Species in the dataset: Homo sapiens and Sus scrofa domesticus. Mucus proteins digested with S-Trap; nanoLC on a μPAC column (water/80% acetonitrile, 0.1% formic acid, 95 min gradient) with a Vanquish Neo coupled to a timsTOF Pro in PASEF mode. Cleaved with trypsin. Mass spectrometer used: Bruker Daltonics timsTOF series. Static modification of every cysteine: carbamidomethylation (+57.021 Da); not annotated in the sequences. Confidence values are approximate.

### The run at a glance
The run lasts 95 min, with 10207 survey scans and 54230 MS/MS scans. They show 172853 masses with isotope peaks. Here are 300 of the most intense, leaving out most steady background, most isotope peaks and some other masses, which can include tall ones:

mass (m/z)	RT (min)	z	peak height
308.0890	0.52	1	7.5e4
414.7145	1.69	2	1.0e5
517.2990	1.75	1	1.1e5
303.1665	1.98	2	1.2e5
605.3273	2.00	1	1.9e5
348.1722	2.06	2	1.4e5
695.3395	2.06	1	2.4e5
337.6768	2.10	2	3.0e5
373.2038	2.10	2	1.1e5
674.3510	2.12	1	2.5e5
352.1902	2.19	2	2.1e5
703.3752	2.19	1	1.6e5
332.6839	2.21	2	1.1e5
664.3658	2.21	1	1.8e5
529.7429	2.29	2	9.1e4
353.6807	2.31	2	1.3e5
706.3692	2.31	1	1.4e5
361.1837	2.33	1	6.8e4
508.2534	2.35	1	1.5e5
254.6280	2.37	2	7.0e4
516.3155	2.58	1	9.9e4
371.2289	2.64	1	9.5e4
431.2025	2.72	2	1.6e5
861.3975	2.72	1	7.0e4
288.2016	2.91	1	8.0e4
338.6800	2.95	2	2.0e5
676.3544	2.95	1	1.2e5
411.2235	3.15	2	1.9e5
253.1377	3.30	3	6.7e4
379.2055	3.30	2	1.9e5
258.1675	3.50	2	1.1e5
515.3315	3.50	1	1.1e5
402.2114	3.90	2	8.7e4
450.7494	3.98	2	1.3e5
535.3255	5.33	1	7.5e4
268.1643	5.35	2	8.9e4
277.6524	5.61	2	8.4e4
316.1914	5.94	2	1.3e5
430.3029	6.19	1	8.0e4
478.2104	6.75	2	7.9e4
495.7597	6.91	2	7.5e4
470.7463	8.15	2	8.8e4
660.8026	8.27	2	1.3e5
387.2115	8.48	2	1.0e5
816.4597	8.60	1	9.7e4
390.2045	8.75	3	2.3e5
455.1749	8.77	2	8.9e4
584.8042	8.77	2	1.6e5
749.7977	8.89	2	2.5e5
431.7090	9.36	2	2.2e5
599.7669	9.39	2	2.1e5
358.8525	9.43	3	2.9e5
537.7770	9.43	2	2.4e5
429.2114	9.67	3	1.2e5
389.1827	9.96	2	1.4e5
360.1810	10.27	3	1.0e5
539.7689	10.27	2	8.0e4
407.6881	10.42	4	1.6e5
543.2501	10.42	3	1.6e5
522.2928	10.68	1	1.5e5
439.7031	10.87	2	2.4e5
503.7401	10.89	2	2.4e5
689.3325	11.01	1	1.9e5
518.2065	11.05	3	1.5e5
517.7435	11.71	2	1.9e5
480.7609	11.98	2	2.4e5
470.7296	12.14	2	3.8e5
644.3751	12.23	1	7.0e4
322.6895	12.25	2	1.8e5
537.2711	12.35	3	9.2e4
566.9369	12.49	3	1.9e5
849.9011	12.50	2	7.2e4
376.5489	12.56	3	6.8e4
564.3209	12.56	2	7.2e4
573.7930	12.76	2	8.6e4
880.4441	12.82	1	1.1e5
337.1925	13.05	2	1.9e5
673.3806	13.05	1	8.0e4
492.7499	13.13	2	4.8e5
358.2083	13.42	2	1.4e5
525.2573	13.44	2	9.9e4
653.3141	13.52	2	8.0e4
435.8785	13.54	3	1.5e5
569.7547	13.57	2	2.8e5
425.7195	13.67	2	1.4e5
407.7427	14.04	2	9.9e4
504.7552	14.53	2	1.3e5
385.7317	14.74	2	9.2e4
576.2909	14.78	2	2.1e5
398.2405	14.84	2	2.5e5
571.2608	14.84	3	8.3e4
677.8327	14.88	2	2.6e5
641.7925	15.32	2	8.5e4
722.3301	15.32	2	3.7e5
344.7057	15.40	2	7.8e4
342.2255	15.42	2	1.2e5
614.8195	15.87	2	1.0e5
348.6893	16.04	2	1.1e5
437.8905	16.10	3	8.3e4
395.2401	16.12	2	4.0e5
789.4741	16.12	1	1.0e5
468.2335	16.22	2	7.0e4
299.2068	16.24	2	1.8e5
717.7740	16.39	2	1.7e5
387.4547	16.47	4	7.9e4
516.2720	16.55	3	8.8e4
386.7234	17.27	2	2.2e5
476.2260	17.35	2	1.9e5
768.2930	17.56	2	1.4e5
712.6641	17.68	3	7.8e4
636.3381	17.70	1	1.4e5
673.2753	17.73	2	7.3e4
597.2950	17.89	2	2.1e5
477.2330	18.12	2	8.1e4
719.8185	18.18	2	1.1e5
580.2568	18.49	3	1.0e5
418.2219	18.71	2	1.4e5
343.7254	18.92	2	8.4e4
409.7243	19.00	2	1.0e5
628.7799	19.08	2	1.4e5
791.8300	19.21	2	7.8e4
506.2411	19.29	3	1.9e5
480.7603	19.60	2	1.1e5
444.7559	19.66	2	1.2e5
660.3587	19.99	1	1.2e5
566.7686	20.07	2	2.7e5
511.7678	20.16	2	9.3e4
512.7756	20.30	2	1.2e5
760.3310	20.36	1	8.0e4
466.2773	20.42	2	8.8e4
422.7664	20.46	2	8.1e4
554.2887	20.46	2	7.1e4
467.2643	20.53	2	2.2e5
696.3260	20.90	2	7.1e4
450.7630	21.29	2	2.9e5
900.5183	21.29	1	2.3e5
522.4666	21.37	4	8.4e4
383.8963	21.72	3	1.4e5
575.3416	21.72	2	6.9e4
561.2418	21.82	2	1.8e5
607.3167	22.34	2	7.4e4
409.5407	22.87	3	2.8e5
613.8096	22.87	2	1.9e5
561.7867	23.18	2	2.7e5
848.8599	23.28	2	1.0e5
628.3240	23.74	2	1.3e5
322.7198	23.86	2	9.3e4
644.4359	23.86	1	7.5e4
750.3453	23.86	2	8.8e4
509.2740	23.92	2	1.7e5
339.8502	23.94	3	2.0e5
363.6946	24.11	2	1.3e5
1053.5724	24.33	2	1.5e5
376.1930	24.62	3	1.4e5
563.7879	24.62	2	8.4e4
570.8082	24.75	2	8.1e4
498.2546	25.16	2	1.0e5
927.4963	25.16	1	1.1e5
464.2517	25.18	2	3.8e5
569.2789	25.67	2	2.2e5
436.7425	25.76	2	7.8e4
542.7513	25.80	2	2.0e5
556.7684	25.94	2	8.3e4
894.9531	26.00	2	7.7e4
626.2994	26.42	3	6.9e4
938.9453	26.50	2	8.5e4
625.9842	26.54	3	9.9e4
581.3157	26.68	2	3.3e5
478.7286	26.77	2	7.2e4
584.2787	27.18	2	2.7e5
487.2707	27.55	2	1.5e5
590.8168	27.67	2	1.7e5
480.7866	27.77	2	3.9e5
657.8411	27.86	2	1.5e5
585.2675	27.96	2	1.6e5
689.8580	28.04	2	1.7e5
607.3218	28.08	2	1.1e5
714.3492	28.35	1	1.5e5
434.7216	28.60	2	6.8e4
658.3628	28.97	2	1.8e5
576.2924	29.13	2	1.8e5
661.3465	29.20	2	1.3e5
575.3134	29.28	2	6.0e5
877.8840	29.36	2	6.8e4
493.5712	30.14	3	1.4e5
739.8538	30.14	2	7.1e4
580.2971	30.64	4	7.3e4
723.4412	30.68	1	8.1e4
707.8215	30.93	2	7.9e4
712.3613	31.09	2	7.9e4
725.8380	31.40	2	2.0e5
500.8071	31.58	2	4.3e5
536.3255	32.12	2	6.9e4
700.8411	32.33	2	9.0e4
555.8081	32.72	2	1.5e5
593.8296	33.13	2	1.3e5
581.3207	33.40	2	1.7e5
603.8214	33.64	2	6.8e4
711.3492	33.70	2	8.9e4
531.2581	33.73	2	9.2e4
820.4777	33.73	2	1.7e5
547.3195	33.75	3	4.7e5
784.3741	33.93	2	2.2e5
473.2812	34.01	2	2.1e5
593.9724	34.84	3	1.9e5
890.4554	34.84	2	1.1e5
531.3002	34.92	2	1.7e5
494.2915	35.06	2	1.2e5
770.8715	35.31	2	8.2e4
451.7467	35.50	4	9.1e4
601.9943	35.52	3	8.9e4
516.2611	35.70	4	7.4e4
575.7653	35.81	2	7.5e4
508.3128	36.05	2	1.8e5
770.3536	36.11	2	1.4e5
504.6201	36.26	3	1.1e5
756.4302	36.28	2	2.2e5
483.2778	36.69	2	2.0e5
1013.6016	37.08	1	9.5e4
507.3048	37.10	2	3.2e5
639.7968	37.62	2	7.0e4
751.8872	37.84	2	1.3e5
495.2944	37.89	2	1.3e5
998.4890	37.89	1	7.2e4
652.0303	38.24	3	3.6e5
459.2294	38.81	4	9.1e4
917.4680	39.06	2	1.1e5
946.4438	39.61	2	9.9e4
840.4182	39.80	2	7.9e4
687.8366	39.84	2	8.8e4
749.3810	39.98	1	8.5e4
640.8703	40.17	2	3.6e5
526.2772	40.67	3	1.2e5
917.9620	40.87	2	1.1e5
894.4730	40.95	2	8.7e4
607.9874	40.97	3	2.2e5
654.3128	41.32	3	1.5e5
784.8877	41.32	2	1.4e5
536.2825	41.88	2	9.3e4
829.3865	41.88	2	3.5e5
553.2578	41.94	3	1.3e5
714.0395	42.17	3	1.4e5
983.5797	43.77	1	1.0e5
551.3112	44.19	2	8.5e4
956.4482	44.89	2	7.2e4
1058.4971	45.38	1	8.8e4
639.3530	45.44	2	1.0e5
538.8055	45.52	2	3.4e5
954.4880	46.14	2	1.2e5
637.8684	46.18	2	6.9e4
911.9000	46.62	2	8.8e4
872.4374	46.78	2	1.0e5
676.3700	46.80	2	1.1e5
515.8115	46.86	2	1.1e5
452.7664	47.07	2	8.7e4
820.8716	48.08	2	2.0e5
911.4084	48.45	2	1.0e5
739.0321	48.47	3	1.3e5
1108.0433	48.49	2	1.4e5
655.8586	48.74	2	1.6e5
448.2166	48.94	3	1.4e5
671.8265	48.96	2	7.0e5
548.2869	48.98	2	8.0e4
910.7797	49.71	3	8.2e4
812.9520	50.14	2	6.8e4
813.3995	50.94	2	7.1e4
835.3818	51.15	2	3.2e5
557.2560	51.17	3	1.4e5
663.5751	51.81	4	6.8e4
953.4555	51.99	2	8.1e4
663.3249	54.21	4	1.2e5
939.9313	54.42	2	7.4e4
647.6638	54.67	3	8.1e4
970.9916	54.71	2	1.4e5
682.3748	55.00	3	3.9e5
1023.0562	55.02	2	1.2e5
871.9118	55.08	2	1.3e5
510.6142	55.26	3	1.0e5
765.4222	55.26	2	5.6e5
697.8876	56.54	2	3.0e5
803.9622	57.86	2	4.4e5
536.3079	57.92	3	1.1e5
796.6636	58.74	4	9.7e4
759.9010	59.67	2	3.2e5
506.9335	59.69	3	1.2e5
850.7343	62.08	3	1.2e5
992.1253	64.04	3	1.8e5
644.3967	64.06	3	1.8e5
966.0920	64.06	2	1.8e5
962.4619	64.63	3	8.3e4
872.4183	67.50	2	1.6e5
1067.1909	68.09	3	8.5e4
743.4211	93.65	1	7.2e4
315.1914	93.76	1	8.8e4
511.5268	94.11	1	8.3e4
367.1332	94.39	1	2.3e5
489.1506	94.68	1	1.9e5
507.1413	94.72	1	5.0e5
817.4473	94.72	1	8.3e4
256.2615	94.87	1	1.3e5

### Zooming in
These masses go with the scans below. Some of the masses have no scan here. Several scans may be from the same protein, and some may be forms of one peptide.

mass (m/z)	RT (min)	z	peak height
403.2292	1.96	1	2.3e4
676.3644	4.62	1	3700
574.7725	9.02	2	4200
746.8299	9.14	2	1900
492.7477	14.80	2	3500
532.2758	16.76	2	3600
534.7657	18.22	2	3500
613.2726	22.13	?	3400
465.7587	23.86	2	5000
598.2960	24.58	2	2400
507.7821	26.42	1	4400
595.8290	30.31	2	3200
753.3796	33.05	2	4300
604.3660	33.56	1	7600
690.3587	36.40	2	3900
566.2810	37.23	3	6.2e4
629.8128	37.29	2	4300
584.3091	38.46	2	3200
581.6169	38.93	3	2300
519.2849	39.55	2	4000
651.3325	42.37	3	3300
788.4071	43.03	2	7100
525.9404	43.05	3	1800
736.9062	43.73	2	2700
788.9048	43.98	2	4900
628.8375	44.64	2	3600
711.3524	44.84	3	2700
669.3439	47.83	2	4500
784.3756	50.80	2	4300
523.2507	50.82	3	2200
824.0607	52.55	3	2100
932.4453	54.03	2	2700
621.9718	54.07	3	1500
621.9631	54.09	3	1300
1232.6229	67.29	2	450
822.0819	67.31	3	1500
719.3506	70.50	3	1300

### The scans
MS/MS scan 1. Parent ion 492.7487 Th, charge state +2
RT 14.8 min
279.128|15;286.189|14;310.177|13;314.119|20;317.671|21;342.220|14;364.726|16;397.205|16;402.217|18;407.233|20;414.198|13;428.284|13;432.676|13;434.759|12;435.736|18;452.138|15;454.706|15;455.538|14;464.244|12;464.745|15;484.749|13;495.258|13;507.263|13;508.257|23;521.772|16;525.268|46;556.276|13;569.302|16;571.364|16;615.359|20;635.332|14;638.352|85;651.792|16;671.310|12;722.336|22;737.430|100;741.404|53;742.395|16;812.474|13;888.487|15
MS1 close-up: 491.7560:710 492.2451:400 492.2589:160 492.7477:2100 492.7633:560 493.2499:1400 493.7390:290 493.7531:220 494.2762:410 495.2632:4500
Matched peaks: y2 at 310.18, y3 at 397.21, y4 at 525.27, y5 at 638.35
Potential peptides:
#1 SCVIQSYK	almost certain

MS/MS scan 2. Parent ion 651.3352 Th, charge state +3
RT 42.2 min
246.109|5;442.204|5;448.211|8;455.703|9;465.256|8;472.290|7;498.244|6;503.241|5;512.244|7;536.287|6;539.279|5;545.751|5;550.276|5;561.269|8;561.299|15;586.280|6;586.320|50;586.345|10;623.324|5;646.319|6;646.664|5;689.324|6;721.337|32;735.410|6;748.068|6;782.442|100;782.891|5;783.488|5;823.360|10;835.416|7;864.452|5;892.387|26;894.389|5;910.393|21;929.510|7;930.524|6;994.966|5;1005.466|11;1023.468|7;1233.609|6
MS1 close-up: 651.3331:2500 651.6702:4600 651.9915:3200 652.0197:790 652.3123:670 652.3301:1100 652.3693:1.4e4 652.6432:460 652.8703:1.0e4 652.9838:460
Matched peaks: internal-SAS at 246.11, b9++ at 455.70, y9++ at 465.26, b10-H2O++ at 503.24, b10++ at 512.24, y6 at 586.32, y8 at 782.44, b8 at 823.36, b9-H2O at 892.39, b9 at 910.39, y9 at 929.51, b10-H2O at 1005.47, b10 at 1023.47
Potential peptides:
#1 GDLVHDDASIFPVPSASPK	highly likely

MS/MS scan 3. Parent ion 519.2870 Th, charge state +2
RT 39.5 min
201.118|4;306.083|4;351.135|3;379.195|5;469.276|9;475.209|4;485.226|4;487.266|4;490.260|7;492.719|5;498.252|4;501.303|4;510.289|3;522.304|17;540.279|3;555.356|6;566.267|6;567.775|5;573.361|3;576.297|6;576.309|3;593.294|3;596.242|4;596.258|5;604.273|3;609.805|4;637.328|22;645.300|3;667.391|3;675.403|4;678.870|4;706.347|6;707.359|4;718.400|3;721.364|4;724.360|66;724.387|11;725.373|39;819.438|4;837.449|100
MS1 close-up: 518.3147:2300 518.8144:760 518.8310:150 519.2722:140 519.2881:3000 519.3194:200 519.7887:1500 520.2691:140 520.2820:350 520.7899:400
Matched peaks: b5-H2O at 498.25, precursor-H2O++ at 510.29, y4 at 522.30, y5 at 637.33, y6-H2O at 706.35, y6 at 724.36, y7-H2O at 819.44, y7 at 837.45
Potential peptides:
#1 TVLSDFISR	almost certain

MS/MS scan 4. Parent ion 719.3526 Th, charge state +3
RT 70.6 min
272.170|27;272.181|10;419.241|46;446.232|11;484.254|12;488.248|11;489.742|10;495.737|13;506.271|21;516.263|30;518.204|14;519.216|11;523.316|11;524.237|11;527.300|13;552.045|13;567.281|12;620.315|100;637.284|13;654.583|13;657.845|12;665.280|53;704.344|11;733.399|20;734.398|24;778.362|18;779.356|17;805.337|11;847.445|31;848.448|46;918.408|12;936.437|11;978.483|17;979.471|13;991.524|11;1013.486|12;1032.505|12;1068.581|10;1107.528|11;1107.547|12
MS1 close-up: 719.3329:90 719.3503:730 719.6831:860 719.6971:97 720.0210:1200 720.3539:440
Matched peaks: y2 at 272.17, y3 at 419.24, y8++ at 489.74, y4 at 506.27, b5 at 518.20, y5 at 620.32, a6 at 637.28, b6 at 665.28, y6 at 733.40, b7 at 778.36, y7 at 847.45, b9-H2O at 918.41, b9 at 936.44, y8 at 978.48, y9 at 1107.53
Potential peptides:
#1 LSSDDFLGTLEMNLNSFPR	almost certain

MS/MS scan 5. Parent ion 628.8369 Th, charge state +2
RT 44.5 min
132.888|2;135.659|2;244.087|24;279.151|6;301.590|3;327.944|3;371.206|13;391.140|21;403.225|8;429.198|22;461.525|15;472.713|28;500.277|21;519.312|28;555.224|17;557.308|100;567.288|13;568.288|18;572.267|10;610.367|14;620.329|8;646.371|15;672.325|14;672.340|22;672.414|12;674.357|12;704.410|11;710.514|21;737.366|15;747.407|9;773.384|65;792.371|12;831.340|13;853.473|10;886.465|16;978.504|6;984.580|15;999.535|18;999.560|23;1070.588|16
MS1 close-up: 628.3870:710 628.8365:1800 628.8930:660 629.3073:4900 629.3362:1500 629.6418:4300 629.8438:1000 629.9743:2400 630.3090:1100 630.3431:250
Matched peaks: y5++ at 279.15, b3 at 371.21, y3 at 403.23, y9++ at 500.28, y5 at 557.31, precursor-NH3++ at 620.33, y6 at 672.33, y7 at 773.38, y8 at 886.47, y9 at 999.54, y10 at 1070.59
Potential peptides:
#1 WALLTDPGDIR	almost certain

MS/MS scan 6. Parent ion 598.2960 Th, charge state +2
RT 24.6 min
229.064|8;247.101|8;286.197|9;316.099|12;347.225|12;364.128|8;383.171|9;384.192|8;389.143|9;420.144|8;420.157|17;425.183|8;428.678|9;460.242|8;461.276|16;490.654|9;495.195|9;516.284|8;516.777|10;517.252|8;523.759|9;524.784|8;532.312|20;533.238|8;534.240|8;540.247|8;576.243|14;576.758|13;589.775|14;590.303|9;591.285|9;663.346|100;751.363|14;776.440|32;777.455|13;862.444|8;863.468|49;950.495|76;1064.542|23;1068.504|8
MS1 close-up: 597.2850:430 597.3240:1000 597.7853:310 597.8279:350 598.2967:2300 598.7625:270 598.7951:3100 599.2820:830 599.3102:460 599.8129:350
Matched peaks: b2-NH3 at 229.06, b3-NH3 at 316.10, y3 at 347.23, b4 at 420.16, y4 at 461.28, y10-H2O++ at 523.76, y5 at 532.31, b5 at 533.24, precursor-NH3++ at 589.78, y6 at 663.35, y7 at 776.44, y8 at 863.47, y9 at 950.50, y10 at 1064.54
Potential peptides:
#1 MNSSIMANVTK	about even
#2 MNSSLMANVTK	about even
I/L variants: identical fragment masses.

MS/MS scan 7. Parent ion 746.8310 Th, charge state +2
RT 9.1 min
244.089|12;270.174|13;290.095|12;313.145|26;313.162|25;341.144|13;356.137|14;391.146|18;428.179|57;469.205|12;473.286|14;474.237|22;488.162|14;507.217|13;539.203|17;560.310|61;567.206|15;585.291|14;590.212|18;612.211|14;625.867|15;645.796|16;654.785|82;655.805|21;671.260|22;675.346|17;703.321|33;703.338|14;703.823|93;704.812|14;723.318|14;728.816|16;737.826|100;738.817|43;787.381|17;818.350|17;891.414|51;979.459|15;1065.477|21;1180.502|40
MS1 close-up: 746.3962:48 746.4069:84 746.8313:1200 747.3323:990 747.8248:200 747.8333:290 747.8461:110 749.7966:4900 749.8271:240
Matched peaks: internal-DSS at 290.10, b3 at 313.15, internal-PQD at 341.14, internal-SSSE at 391.15, b4 at 428.18, y4 at 473.29, y5 at 560.31, y12++ at 654.79, b7-H2O at 671.26, y6 at 675.35, y13++ at 703.32, precursor-H2O++ at 737.83, y8 at 891.41, y10 at 1065.48, y11 at 1180.50
Potential peptides:
#1 SPQDSSSEDSGQLR	almost certain

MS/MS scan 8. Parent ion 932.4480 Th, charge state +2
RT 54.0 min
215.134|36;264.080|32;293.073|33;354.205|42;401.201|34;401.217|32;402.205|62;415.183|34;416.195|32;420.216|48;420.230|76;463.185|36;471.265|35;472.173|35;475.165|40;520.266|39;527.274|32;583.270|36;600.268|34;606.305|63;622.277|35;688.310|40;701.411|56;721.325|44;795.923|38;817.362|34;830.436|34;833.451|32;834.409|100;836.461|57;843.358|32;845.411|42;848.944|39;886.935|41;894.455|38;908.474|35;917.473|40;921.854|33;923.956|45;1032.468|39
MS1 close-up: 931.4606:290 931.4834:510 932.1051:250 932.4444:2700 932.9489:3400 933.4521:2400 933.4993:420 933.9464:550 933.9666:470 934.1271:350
Matched peaks: b2 at 215.13, b4 at 401.20, y3-H2O at 402.21, y3 at 420.22, y4 at 606.31, b7 at 688.31, y5 at 721.33, b8 at 817.36, y6 at 834.41
Potential peptides:
#1 TIADESAENVIDWWSK	highly likely

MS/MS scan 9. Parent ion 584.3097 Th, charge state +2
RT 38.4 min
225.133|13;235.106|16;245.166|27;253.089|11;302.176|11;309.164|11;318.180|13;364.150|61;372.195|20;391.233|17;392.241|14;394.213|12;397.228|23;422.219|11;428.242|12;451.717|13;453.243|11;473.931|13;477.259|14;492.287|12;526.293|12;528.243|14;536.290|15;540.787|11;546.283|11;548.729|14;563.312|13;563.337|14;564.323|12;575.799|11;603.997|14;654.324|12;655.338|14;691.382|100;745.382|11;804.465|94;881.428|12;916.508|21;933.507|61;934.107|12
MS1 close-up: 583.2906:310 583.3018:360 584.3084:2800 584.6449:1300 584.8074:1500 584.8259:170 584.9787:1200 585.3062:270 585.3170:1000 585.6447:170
Matched peaks: b2 at 235.11, b3 at 364.15, y3 at 391.23, y4 at 492.29, y9++ at 540.79, y5-NH3 at 546.28, y5 at 563.31, precursor-NH3++ at 575.80, y6 at 691.38, y7 at 804.47, y8 at 933.51
Potential peptides:
#1 SFEIQATFPK	almost certain

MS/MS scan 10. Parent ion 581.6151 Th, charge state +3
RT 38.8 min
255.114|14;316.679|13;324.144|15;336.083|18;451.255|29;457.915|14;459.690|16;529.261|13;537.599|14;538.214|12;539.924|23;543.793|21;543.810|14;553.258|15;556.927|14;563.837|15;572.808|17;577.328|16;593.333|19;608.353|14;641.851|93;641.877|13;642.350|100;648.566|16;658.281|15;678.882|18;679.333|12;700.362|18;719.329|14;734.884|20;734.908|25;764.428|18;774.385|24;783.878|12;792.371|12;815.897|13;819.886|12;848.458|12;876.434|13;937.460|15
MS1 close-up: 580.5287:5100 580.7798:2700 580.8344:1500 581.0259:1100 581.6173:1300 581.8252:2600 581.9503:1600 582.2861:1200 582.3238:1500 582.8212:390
Matched peaks: y8++ at 543.79, y9++ at 593.33, y10++ at 641.85, y10++ isotope at 642.35, y12++ at 734.88
Potential peptides:
#1 NCADPVWHEQVIFK	highly likely

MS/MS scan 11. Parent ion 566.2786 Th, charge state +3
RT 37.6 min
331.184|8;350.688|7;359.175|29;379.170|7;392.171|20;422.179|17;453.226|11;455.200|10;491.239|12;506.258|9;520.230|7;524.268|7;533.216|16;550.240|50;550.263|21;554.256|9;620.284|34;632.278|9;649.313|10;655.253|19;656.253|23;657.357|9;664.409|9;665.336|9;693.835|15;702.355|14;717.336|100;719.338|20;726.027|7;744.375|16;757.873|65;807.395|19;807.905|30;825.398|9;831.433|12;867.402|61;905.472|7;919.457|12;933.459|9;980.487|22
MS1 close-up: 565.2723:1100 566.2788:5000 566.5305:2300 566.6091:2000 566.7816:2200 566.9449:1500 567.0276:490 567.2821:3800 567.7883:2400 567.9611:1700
Matched peaks: y6++ at 359.18, y3 at 392.17, y4 at 491.24, y5 at 620.28, y6 at 717.34, b7 at 867.40, b8 at 980.49
Potential peptides:
#1 VLHSWEDIPEVGCR	highly likely

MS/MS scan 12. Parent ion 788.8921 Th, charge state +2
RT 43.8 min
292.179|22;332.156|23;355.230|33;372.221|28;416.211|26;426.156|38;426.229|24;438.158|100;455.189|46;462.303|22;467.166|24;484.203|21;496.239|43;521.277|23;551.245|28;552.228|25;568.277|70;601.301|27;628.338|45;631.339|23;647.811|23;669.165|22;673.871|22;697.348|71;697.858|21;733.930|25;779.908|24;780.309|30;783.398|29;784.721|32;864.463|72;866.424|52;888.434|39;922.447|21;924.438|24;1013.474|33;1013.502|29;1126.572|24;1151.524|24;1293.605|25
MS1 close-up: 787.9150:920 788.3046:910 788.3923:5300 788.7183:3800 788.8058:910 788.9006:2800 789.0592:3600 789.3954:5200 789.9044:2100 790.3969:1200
Matched peaks: no ion series assigned
Potential peptides: no peptide assigned

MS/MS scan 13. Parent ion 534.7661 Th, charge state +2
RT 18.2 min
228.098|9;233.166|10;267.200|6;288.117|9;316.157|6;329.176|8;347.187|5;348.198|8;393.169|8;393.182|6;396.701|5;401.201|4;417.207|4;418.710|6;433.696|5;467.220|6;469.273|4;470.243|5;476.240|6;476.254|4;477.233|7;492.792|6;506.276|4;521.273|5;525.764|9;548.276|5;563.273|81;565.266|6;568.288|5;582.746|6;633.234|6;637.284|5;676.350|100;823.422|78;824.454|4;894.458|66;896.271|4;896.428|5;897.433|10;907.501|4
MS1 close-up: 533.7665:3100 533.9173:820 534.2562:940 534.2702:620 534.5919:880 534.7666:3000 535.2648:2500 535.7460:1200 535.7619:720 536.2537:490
Matched peaks: b3-H2O at 228.10, y3-H2O at 329.18, y3 at 347.19, b4 at 393.18, internal-ISEA at 401.20, y4 at 476.24, internal-FISE at 477.23, precursor-H2O++ at 525.76, y5 at 563.27, y6 at 676.35, y7 at 823.42, y8 at 894.46
Potential peptides:
#1 SSAFISEAEK	almost certain

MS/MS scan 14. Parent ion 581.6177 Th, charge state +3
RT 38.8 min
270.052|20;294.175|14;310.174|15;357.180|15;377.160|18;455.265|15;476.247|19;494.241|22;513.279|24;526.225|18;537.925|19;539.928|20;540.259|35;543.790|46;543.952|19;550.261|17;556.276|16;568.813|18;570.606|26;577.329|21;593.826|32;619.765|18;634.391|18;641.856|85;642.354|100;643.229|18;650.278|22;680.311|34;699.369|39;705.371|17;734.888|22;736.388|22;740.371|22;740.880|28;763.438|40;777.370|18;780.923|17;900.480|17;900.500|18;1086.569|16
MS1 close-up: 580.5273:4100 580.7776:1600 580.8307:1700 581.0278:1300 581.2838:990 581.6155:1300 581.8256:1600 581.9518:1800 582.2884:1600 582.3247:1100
Same precursor as scan 10 and at about the same time. Recurring here: scan 10's y8++, y10++ and y12++.
Matched peaks: internal-EQV at 357.18, internal-HEQV at 494.24, y8++ at 543.79, y5 at 634.39, y10++ at 641.86, y10++ isotope at 642.35, y11++ at 699.37, y12++ at 734.89, y6 at 763.44, internal-PVWHEQ at 777.37, y7 at 900.50, y8 at 1086.57
Potential peptides:
#1 NCADPVWHEQVIFK	almost certain

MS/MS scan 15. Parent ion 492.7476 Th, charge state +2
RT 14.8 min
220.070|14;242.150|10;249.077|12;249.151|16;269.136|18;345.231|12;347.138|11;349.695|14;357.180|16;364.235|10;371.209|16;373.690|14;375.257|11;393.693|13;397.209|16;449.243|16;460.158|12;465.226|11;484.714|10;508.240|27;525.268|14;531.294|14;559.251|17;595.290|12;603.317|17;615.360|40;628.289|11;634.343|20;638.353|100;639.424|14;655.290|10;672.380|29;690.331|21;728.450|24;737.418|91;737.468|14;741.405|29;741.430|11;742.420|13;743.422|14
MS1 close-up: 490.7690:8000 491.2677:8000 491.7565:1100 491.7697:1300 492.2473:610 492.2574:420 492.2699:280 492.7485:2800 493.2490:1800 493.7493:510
The same precursor as scan 1 and at about the same time. Shared peaks include scan 1's y3, y4 and y5.
Matched peaks: b3 at 347.14, y3 at 397.21, y4-NH3 at 508.24, y4 at 525.27, y5 at 638.35, y6 at 737.42
Potential peptides:
#1 SCVIQSYK	almost certain

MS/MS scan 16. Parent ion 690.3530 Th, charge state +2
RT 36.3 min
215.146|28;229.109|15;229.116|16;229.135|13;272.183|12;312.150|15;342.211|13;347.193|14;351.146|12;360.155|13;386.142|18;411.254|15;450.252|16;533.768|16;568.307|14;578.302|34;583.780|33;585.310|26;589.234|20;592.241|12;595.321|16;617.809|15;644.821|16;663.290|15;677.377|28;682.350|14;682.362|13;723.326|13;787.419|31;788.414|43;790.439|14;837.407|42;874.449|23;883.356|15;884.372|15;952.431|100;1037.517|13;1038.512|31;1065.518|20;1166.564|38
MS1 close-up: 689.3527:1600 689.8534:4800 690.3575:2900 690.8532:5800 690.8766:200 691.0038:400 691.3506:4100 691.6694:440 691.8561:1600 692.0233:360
Matched peaks: b2 at 229.12, y8 at 787.42, b7 at 788.41, y9 at 874.45, y10 at 1037.52, y10 isotope at 1038.51
Potential peptides:
#1 DLLYSPVAGQMGK with an M+1 precursor	more likely than not

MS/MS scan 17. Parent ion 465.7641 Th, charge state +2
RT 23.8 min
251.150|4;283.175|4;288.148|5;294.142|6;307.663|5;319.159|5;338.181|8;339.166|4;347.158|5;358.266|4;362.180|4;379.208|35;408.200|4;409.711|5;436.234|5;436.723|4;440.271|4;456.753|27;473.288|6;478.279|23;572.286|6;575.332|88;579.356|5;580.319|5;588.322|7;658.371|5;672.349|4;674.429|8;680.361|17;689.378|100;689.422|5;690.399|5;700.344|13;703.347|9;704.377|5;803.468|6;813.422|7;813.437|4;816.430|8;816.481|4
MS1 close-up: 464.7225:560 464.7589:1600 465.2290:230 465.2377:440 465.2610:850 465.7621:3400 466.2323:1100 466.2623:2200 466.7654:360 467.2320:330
Matched peaks: b3-H2O at 338.18, b3-NH3 at 339.17, y3-NH3 at 362.18, y3 at 379.21, precursor-H2O++ at 456.75, y4 at 478.28, y5 at 575.33, y6-NH3 at 672.35, y6 at 689.38
Potential peptides:
#1 QLNPVFGR	almost certain

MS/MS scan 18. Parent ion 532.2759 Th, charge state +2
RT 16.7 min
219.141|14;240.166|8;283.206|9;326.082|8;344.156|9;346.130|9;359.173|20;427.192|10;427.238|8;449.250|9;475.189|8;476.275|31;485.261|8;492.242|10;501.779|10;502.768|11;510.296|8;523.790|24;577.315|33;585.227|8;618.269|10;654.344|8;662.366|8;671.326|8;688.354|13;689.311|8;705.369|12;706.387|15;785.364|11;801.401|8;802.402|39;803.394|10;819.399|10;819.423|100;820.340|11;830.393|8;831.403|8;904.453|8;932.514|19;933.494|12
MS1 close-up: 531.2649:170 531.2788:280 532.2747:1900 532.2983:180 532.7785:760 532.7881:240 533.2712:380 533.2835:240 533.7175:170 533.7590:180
Matched peaks: internal-NQT at 344.16, b3 at 359.17, y4 at 476.28, y5 at 577.32, b6-H2O at 671.33, y6-NH3 at 688.35, y6 at 705.37, y7-H2O at 801.40, b7 at 802.40, y7 at 819.42, y8 at 932.51
Potential peptides:
#1 MLNQTTLDK	almost certain

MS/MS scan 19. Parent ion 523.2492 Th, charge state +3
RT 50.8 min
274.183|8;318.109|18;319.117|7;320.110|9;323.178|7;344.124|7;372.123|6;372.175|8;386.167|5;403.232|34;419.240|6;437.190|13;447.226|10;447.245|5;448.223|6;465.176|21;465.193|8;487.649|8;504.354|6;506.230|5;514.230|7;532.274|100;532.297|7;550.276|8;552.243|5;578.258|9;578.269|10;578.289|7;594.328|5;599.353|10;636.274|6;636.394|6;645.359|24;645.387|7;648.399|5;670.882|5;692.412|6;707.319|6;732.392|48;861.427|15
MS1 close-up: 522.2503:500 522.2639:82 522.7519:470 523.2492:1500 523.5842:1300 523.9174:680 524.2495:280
Matched peaks: y2 at 274.18, b3 at 318.11, y5++ at 323.18, internal-LEE at 372.18, y3 at 403.23, a4 at 437.19, internal-ADFL at 447.23, b4 at 465.18, y4 at 532.27, b5 at 578.27, y5 at 645.36, b6 at 707.32, y6 at 732.39, y7 at 861.43
Potential peptides:
#1 MADFLEESIEEVR	almost certain

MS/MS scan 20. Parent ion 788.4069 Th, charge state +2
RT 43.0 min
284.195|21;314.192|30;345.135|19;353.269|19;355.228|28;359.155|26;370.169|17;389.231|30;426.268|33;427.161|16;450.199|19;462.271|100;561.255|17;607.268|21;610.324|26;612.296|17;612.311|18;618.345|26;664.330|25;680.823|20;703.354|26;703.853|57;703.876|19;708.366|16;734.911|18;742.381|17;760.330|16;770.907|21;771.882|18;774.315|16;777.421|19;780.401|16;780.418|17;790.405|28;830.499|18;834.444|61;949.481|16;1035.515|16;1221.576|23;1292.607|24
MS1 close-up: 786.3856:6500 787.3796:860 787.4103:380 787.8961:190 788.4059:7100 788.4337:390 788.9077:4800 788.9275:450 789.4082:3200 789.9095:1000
Matched peaks: b3 at 284.20, b4 at 355.23, b5 at 426.27, y4 at 462.27, b7-H2O at 610.32, y6 at 664.33, y14++ at 703.35, b8 at 742.38, y7 at 777.42, y8 at 834.44, y10 at 1035.52, y12 at 1221.58, y13 at 1292.61
Potential peptides:
#1 GLIAADSNGLSDPFAK	almost certain

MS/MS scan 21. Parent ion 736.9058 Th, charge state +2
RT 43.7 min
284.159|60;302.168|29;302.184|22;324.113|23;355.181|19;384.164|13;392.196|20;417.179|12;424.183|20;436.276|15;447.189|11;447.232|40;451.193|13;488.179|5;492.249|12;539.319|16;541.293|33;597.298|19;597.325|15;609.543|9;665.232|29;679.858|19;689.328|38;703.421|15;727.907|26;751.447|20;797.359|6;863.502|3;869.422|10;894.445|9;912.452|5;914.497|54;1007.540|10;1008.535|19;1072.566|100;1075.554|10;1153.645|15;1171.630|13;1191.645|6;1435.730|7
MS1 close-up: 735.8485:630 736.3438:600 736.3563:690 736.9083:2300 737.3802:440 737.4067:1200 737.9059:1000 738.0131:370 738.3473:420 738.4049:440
Matched peaks: b3-H2O at 284.16, b3 at 302.17, b6-H2O at 541.29, precursor-H2O++ at 727.91, y6 at 751.45, y7 at 914.50, y9 at 1072.57, y10 at 1171.63
Potential peptides:
#1 STLVGTYTINYLK	highly likely

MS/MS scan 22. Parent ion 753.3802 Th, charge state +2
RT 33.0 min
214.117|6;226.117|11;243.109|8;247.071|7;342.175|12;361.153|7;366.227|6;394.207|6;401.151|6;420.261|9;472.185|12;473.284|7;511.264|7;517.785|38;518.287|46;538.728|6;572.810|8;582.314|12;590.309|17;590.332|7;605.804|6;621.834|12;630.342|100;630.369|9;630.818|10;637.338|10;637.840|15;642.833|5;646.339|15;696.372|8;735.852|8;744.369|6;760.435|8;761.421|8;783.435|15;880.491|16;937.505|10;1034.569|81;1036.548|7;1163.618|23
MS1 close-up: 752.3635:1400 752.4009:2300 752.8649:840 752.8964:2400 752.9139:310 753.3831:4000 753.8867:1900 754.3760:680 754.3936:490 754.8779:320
Matched peaks: internal-PQ at 226.12, b2 at 247.07, y3-NH3 at 342.18, b4 at 472.19, y10++ at 517.79, y10++ isotope at 518.29, y11-H2O++ at 572.81, y12-NH3++ at 621.83, y12++ at 630.34, precursor-H2O++ at 744.37, y7 at 783.44, y8 at 880.49, y9 at 937.51, y10 at 1034.57
Potential peptides:
#1 DMPQPGPPVDISPR	highly likely

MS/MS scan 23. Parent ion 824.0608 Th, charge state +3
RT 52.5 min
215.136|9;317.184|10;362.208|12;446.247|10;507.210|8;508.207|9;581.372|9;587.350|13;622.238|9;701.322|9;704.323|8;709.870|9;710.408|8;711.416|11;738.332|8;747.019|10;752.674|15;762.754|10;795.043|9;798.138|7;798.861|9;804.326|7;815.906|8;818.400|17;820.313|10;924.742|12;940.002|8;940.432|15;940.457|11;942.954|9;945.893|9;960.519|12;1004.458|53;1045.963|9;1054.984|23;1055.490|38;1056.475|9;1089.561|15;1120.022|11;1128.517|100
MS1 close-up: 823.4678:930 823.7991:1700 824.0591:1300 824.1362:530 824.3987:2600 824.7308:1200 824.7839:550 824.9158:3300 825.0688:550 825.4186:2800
Matched peaks: b3 at 362.21, internal-FTEE at 507.21, y12++ at 709.87, y8 at 960.52, y17++ at 1004.46, y18++ at 1054.98, y18++ isotope at 1055.49, y9 at 1089.56, y19++ at 1128.52
Potential peptides:
#1 TIFTEEDTDETVESYEHLALK	highly likely

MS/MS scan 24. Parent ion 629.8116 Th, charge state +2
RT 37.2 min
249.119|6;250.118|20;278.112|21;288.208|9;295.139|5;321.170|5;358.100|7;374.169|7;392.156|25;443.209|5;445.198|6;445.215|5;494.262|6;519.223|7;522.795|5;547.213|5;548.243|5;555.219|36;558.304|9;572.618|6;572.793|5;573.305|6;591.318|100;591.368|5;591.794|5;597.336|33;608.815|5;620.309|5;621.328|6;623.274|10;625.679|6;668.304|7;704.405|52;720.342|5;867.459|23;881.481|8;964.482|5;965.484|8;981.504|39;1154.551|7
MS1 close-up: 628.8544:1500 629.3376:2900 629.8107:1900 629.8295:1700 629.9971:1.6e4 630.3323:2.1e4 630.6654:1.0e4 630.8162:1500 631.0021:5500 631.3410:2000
Matched peaks: a2 at 250.12, b2 at 278.11, internal-PFE at 374.17, b3 at 392.16, y4 at 494.26, b4 at 555.22, y9++ at 572.79, y5-H2O at 573.31, y5 at 591.32, b5 at 668.30, y6 at 704.41, y7 at 867.46, y8-NH3 at 964.48, y8 at 981.50
Potential peptides:
#1 NYNYLPFEAK	almost certain

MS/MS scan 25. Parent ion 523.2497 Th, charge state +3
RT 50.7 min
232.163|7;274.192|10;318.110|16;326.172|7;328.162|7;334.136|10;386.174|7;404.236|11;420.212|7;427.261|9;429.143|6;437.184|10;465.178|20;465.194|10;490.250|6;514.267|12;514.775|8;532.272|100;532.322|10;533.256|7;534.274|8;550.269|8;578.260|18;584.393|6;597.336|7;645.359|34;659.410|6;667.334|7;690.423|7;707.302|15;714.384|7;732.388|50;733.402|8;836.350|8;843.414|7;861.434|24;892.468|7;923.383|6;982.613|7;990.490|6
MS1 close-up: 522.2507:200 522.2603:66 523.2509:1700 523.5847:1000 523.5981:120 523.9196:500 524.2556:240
The same precursor as scan 19 and at about the same time. Shared peaks include scan 19's b3, b4, b5, y4, y5, y6 and y7.
Matched peaks: y2 at 274.19, b3 at 318.11, a4 at 437.18, b4 at 465.18, y4-H2O at 514.27, y4 at 532.27, a5 at 550.27, b5 at 578.26, y5 at 645.36, b6 at 707.30, y6-H2O at 714.38, y6 at 732.39, b7 at 836.35, y7-H2O at 843.41, y7 at 861.43, b8 at 923.38, y8 at 990.49
Potential peptides:
#1 MADFLEESIEEVR	almost certain

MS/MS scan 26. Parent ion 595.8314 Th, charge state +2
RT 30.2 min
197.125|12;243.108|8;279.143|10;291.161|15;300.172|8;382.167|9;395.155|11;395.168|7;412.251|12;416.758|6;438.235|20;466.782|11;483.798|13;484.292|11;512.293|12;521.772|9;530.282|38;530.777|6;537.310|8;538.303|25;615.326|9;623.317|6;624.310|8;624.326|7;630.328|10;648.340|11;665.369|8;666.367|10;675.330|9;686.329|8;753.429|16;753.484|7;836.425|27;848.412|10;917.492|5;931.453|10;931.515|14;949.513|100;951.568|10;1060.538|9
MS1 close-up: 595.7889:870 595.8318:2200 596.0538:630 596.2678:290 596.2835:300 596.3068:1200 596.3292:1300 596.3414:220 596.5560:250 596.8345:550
Matched peaks: internal-NQ at 243.11, y3 at 291.16, b4 at 412.25, y4 at 438.24, y10-H2O++ at 530.28, y10-NH3++ at 530.78, y5 at 537.31, y6-NH3 at 648.34, y6 at 665.37, b7 at 753.43, y8 at 836.43, y9-H2O at 931.52, y9 at 949.51, y10-NH3 at 1060.54
Potential peptides:
#1 IQIGNQVFSGK	almost certain

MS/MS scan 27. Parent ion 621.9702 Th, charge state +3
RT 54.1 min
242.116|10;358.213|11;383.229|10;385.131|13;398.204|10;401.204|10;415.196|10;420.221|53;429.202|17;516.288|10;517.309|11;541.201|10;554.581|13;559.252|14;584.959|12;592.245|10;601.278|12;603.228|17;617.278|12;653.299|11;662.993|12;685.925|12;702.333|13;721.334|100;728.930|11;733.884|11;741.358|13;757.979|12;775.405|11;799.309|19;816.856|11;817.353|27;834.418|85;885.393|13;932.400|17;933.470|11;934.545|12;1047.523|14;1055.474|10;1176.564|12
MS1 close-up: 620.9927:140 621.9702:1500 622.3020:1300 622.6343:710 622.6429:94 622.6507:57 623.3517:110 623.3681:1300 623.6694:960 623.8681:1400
The same neutral mass as scan 8, in a different charge state and at about the same time. Recurring here: that scan's b4, b8, y3, y5 and y6.
Matched peaks: b4 at 401.20, internal-IDW at 415.20, y3 at 420.22, internal-IDWW at 601.28, b6 at 617.28, y5 at 721.33, y14-NH3++ at 816.86, b8 at 817.35, y6 at 834.42, y7 at 933.47, y8 at 1047.52, y9 at 1176.56
Potential peptides:
#1 TIADESAENVIDWWSK	almost certain

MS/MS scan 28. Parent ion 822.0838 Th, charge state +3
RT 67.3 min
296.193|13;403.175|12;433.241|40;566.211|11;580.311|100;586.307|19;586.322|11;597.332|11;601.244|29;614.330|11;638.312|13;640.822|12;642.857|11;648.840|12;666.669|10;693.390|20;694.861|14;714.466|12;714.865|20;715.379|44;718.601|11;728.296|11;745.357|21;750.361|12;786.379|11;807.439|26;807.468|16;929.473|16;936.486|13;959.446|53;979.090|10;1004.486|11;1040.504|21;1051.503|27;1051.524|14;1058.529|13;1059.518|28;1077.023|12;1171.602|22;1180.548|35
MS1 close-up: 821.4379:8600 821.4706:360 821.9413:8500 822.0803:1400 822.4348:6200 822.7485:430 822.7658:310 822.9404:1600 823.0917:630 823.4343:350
Matched peaks: b3-H2O at 296.19, y4 at 433.24, y5 at 580.31, b5 at 614.33, y11-H2O++ at 638.31, y6 at 693.39, y12-H2O++ at 694.86, b6 at 715.38, y7 at 807.44, y8 at 936.49, b8 at 959.45, b9-H2O at 1040.50, y9 at 1051.50, b9 at 1058.53, b10 at 1171.60, y10 at 1180.55
Potential peptides:
#1 VTIWNTEDVILEDENIFTGQK	almost certain

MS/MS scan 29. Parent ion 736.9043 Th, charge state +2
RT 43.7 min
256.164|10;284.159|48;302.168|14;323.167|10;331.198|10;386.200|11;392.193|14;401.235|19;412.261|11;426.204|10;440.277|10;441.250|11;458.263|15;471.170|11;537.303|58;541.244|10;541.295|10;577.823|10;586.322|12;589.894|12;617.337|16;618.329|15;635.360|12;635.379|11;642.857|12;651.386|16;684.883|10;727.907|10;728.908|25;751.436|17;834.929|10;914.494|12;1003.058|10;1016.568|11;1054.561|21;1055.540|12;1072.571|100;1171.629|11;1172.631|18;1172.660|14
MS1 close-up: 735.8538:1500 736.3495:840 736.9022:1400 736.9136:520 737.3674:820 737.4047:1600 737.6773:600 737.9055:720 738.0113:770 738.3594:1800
The same precursor as scan 21 and at about the same time. Recurring here: scan 21's b3, y6, y7, y9 and y10.
Matched peaks: b3-H2O at 284.16, b3 at 302.17, b4 at 401.24, b5 at 458.26, y4 at 537.30, b6-H2O at 541.30, y10++ at 586.32, y11++ at 642.86, y12-NH3++ at 684.88, precursor-H2O++ at 727.91, y6 at 751.44, y7 at 914.49, y9-H2O at 1054.56, y9-NH3 at 1055.54, y9 at 1072.57, y10 at 1171.63
Potential peptides:
#1 STLVGTYTINYLK	almost certain

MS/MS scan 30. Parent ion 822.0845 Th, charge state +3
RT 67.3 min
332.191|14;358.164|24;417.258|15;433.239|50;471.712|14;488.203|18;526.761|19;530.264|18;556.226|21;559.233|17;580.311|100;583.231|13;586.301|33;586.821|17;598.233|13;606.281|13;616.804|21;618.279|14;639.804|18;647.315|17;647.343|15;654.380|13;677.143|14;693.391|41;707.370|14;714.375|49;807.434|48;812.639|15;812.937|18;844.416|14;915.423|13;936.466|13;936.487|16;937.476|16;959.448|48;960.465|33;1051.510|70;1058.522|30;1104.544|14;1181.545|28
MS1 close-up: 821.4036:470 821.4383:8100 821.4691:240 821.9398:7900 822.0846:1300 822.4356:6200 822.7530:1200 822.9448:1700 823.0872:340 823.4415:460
The same precursor as scan 28 and at about the same time. Shared peaks include that scan's b8, b9, y4, y5, y6, y7, y8 and y9.
Matched peaks: y3 at 332.19, y4 at 433.24, y5 at 580.31, y11++ at 647.32, y6 at 693.39, y7 at 807.43, b7 at 844.42, y8 at 936.49, b8 at 959.45, y9 at 1051.51, b9 at 1058.52
Potential peptides:
#1 VTIWNTEDVILEDENIFTGQK	almost certain

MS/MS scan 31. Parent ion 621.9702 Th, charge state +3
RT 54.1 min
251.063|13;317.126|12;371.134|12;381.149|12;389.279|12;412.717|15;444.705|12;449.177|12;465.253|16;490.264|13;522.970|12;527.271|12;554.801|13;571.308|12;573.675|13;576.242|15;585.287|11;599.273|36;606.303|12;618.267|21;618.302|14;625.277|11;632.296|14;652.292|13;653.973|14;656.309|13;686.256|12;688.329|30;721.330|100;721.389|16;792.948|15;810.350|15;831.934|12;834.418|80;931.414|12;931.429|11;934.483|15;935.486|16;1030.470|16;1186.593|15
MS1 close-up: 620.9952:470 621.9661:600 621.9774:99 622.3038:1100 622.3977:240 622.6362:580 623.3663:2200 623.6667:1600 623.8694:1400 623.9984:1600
Same neutral mass as scan 8, in a different charge state and at about the same time. Recurring here: that scan's y4, y5 and y6.
Matched peaks: b6-H2O at 599.27, y4 at 606.30, y5 at 721.33, y6 at 834.42, b9 at 931.41, b10 at 1030.47
Potential peptides:
#1 TIADESAENVIDWWSK	highly likely

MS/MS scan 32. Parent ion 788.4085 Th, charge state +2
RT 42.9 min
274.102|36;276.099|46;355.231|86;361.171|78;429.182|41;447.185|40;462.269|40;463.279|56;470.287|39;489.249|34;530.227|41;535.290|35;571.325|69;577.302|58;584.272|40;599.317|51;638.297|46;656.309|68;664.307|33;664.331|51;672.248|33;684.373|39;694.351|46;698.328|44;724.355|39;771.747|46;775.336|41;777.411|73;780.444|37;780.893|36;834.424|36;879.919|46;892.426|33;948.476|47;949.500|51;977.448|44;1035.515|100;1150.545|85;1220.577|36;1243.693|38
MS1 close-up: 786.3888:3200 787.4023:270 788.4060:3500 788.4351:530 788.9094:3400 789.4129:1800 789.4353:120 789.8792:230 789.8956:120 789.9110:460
Same precursor as scan 20 and at about the same time. The peaks in common include that scan's b4, y4, y6, y7 and y10.
Matched peaks: internal-ADS at 274.10, b4 at 355.23, internal-SDPF at 447.19, y4 at 462.27, y5 at 577.30, y13-NH3++ at 638.30, y6 at 664.33, y14-H2O++ at 694.35, b8-H2O at 724.36, y7 at 777.41, y8 at 834.42, y9 at 948.48, y10 at 1035.52, y11 at 1150.55
Potential peptides:
#1 GLIAADSNGLSDPFAK	almost certain

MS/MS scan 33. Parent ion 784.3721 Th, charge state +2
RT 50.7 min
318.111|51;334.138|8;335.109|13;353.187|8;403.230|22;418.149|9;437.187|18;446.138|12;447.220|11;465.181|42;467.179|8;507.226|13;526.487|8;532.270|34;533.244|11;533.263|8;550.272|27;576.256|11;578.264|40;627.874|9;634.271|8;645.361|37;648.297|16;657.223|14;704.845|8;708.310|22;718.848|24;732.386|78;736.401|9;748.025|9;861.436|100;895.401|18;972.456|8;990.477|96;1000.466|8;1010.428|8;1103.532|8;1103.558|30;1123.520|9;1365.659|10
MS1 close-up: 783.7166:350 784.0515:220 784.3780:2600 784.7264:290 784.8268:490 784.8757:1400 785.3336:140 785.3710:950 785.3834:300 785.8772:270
Same neutral mass as scan 25, at another charge and at about the same time. The peaks in common include scan 25's b3, b4, b5, y4, y5, y6, y7 and y8.
Matched peaks: b3 at 318.11, internal-ADF at 334.14, y3 at 403.23, a4 at 437.19, b4 at 465.18, y4 at 532.27, a5 at 550.27, b5 at 578.26, y5 at 645.36, y12++ at 718.85, y6 at 732.39, y7 at 861.44, y8-H2O at 972.46, y8 at 990.48, y9 at 1103.56, y11 at 1365.66
Potential peptides:
#1 MADFLEESIEEVR	almost certain

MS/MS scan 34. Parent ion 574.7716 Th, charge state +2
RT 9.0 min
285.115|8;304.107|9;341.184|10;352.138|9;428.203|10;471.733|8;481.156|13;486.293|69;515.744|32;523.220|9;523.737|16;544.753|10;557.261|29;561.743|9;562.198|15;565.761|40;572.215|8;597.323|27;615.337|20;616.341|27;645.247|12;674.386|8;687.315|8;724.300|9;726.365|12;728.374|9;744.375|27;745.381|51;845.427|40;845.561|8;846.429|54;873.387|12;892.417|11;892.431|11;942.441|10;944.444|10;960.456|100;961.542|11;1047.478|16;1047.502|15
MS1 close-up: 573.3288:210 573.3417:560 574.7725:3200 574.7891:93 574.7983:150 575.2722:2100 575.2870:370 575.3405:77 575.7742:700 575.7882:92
Matched peaks: y8-H2O++ at 471.73, y4 at 486.29, precursor-H2O++ at 565.76, y5-H2O at 597.32, y5 at 615.34, b6-H2O at 645.25, y6-H2O at 726.37, y6 at 744.38, y7 at 845.43, b8 at 873.39, y8-H2O at 942.44, y8 at 960.46, y9 at 1047.48
Potential peptides:
#1 TSDTEEPIEK	almost certain

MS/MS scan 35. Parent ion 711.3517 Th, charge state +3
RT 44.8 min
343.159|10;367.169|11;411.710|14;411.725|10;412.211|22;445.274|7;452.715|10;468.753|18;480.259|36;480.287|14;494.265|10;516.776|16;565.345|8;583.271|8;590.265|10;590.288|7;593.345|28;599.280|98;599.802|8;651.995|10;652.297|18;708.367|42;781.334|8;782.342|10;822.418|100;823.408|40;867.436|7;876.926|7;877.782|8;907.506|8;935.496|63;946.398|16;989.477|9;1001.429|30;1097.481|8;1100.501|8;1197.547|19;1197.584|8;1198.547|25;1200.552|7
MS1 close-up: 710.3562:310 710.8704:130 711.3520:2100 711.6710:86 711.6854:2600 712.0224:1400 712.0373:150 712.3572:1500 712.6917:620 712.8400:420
Matched peaks: internal-LDN at 343.16, b4 at 367.17, b8++ at 411.71, b5 at 480.26, b10++ at 516.78, a6 at 565.35, y11-H2O++ at 590.27, b6 at 593.35, y11++ at 599.28, y6 at 652.30, b7 at 708.37, y7 at 781.33, b8 at 822.42, a9 at 907.51, b9 at 935.50, y19-NH3++ at 989.48, y9 at 1001.43, y10 at 1100.50, y11 at 1197.55, y11 isotope at 1198.55
Potential peptides:
#1 HASAILDNLPVGYEAEMSSK	almost certain

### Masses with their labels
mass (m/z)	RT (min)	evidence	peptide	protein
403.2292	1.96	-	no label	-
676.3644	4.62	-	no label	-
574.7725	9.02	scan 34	TSDTEEPIEK	FER1L6
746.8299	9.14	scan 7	SPQDSSSEDSGQLR	FER1L6
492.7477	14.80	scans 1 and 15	SCVIQSYK	FER1L6
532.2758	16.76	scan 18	MLNQTTLDK	FER1L6
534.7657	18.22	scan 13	SSAFISEAEK	FER1L6
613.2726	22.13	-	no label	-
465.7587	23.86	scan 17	QLNPVFGR	FER1L6
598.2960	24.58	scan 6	MNSSIMANVTK (I or L uncertain)	FER1L6
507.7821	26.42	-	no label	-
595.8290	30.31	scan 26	IQIGNQVFSGK	FER1L6
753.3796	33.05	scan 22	DMPQPGPPVDISPR	FER1L6
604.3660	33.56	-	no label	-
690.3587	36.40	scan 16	DLLYSPVAGQMGK with an M+1 precursor (uncertain)	FER1L6, if the peptide is right
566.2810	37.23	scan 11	VLHSWEDIPEVGCR	FER1L6
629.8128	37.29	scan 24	NYNYLPFEAK	FER1L6
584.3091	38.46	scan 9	SFEIQATFPK	FER1L6
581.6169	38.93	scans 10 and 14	NCADPVWHEQVIFK	FER1L6
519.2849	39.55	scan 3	TVLSDFISR	FER1L6
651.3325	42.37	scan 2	GDLVHDDASIFPVPSASPK	FER1L6
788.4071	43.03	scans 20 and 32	GLIAADSNGLSDPFAK	FER1L6
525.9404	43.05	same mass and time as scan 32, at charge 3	GLIAADSNGLSDPFAK	FER1L6
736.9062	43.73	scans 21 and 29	STLVGTYTINYLK	FER1L6
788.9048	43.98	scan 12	no label	-
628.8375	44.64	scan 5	WALLTDPGDIR	FER1L6
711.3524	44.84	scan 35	HASAILDNLPVGYEAEMSSK	FER1L6
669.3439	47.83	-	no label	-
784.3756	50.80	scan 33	MADFLEESIEEVR	FER1L6
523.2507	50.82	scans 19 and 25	MADFLEESIEEVR	FER1L6
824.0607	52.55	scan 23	TIFTEEDTDETVESYEHLALK	FER1L6
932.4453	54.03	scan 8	TIADESAENVIDWWSK	FER1L6
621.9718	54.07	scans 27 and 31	TIADESAENVIDWWSK	FER1L6
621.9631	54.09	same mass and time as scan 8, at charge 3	TIADESAENVIDWWSK	FER1L6
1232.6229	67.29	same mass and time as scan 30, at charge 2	VTIWNTEDVILEDENIFTGQK	FER1L6
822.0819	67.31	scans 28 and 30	VTIWNTEDVILEDENIFTGQK	FER1L6
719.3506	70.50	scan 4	LSSDDFLGTLEMNLNSFPR	FER1L6

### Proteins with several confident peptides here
- Scans 1, 2, 3, 4, 5, 6, 7, 8, 9, 10, 11, 13, 14, 15, 17, 18, 19, 20, 21, 22, 23, 24, 25, 26, 27, 28, 29, 30, 31, 32, 33, 34 and 35: 24 peptides of Fer-1-like protein 6 (FER1L6, Q2WGJ9). These scans cover residues 46-64, 183-193, 219-228, 258-268, 298-311, 568-577, 603-615, 631-649, 653-661, 788-807, 837-852, 1028-1035, 1074-1086, 1201-1216, 1330-1343, 1400-1417, 1499-1544, 1578-1591, 1600-1620 and 1702-1720 of its 1857 residues. Scan 16 may belong here too.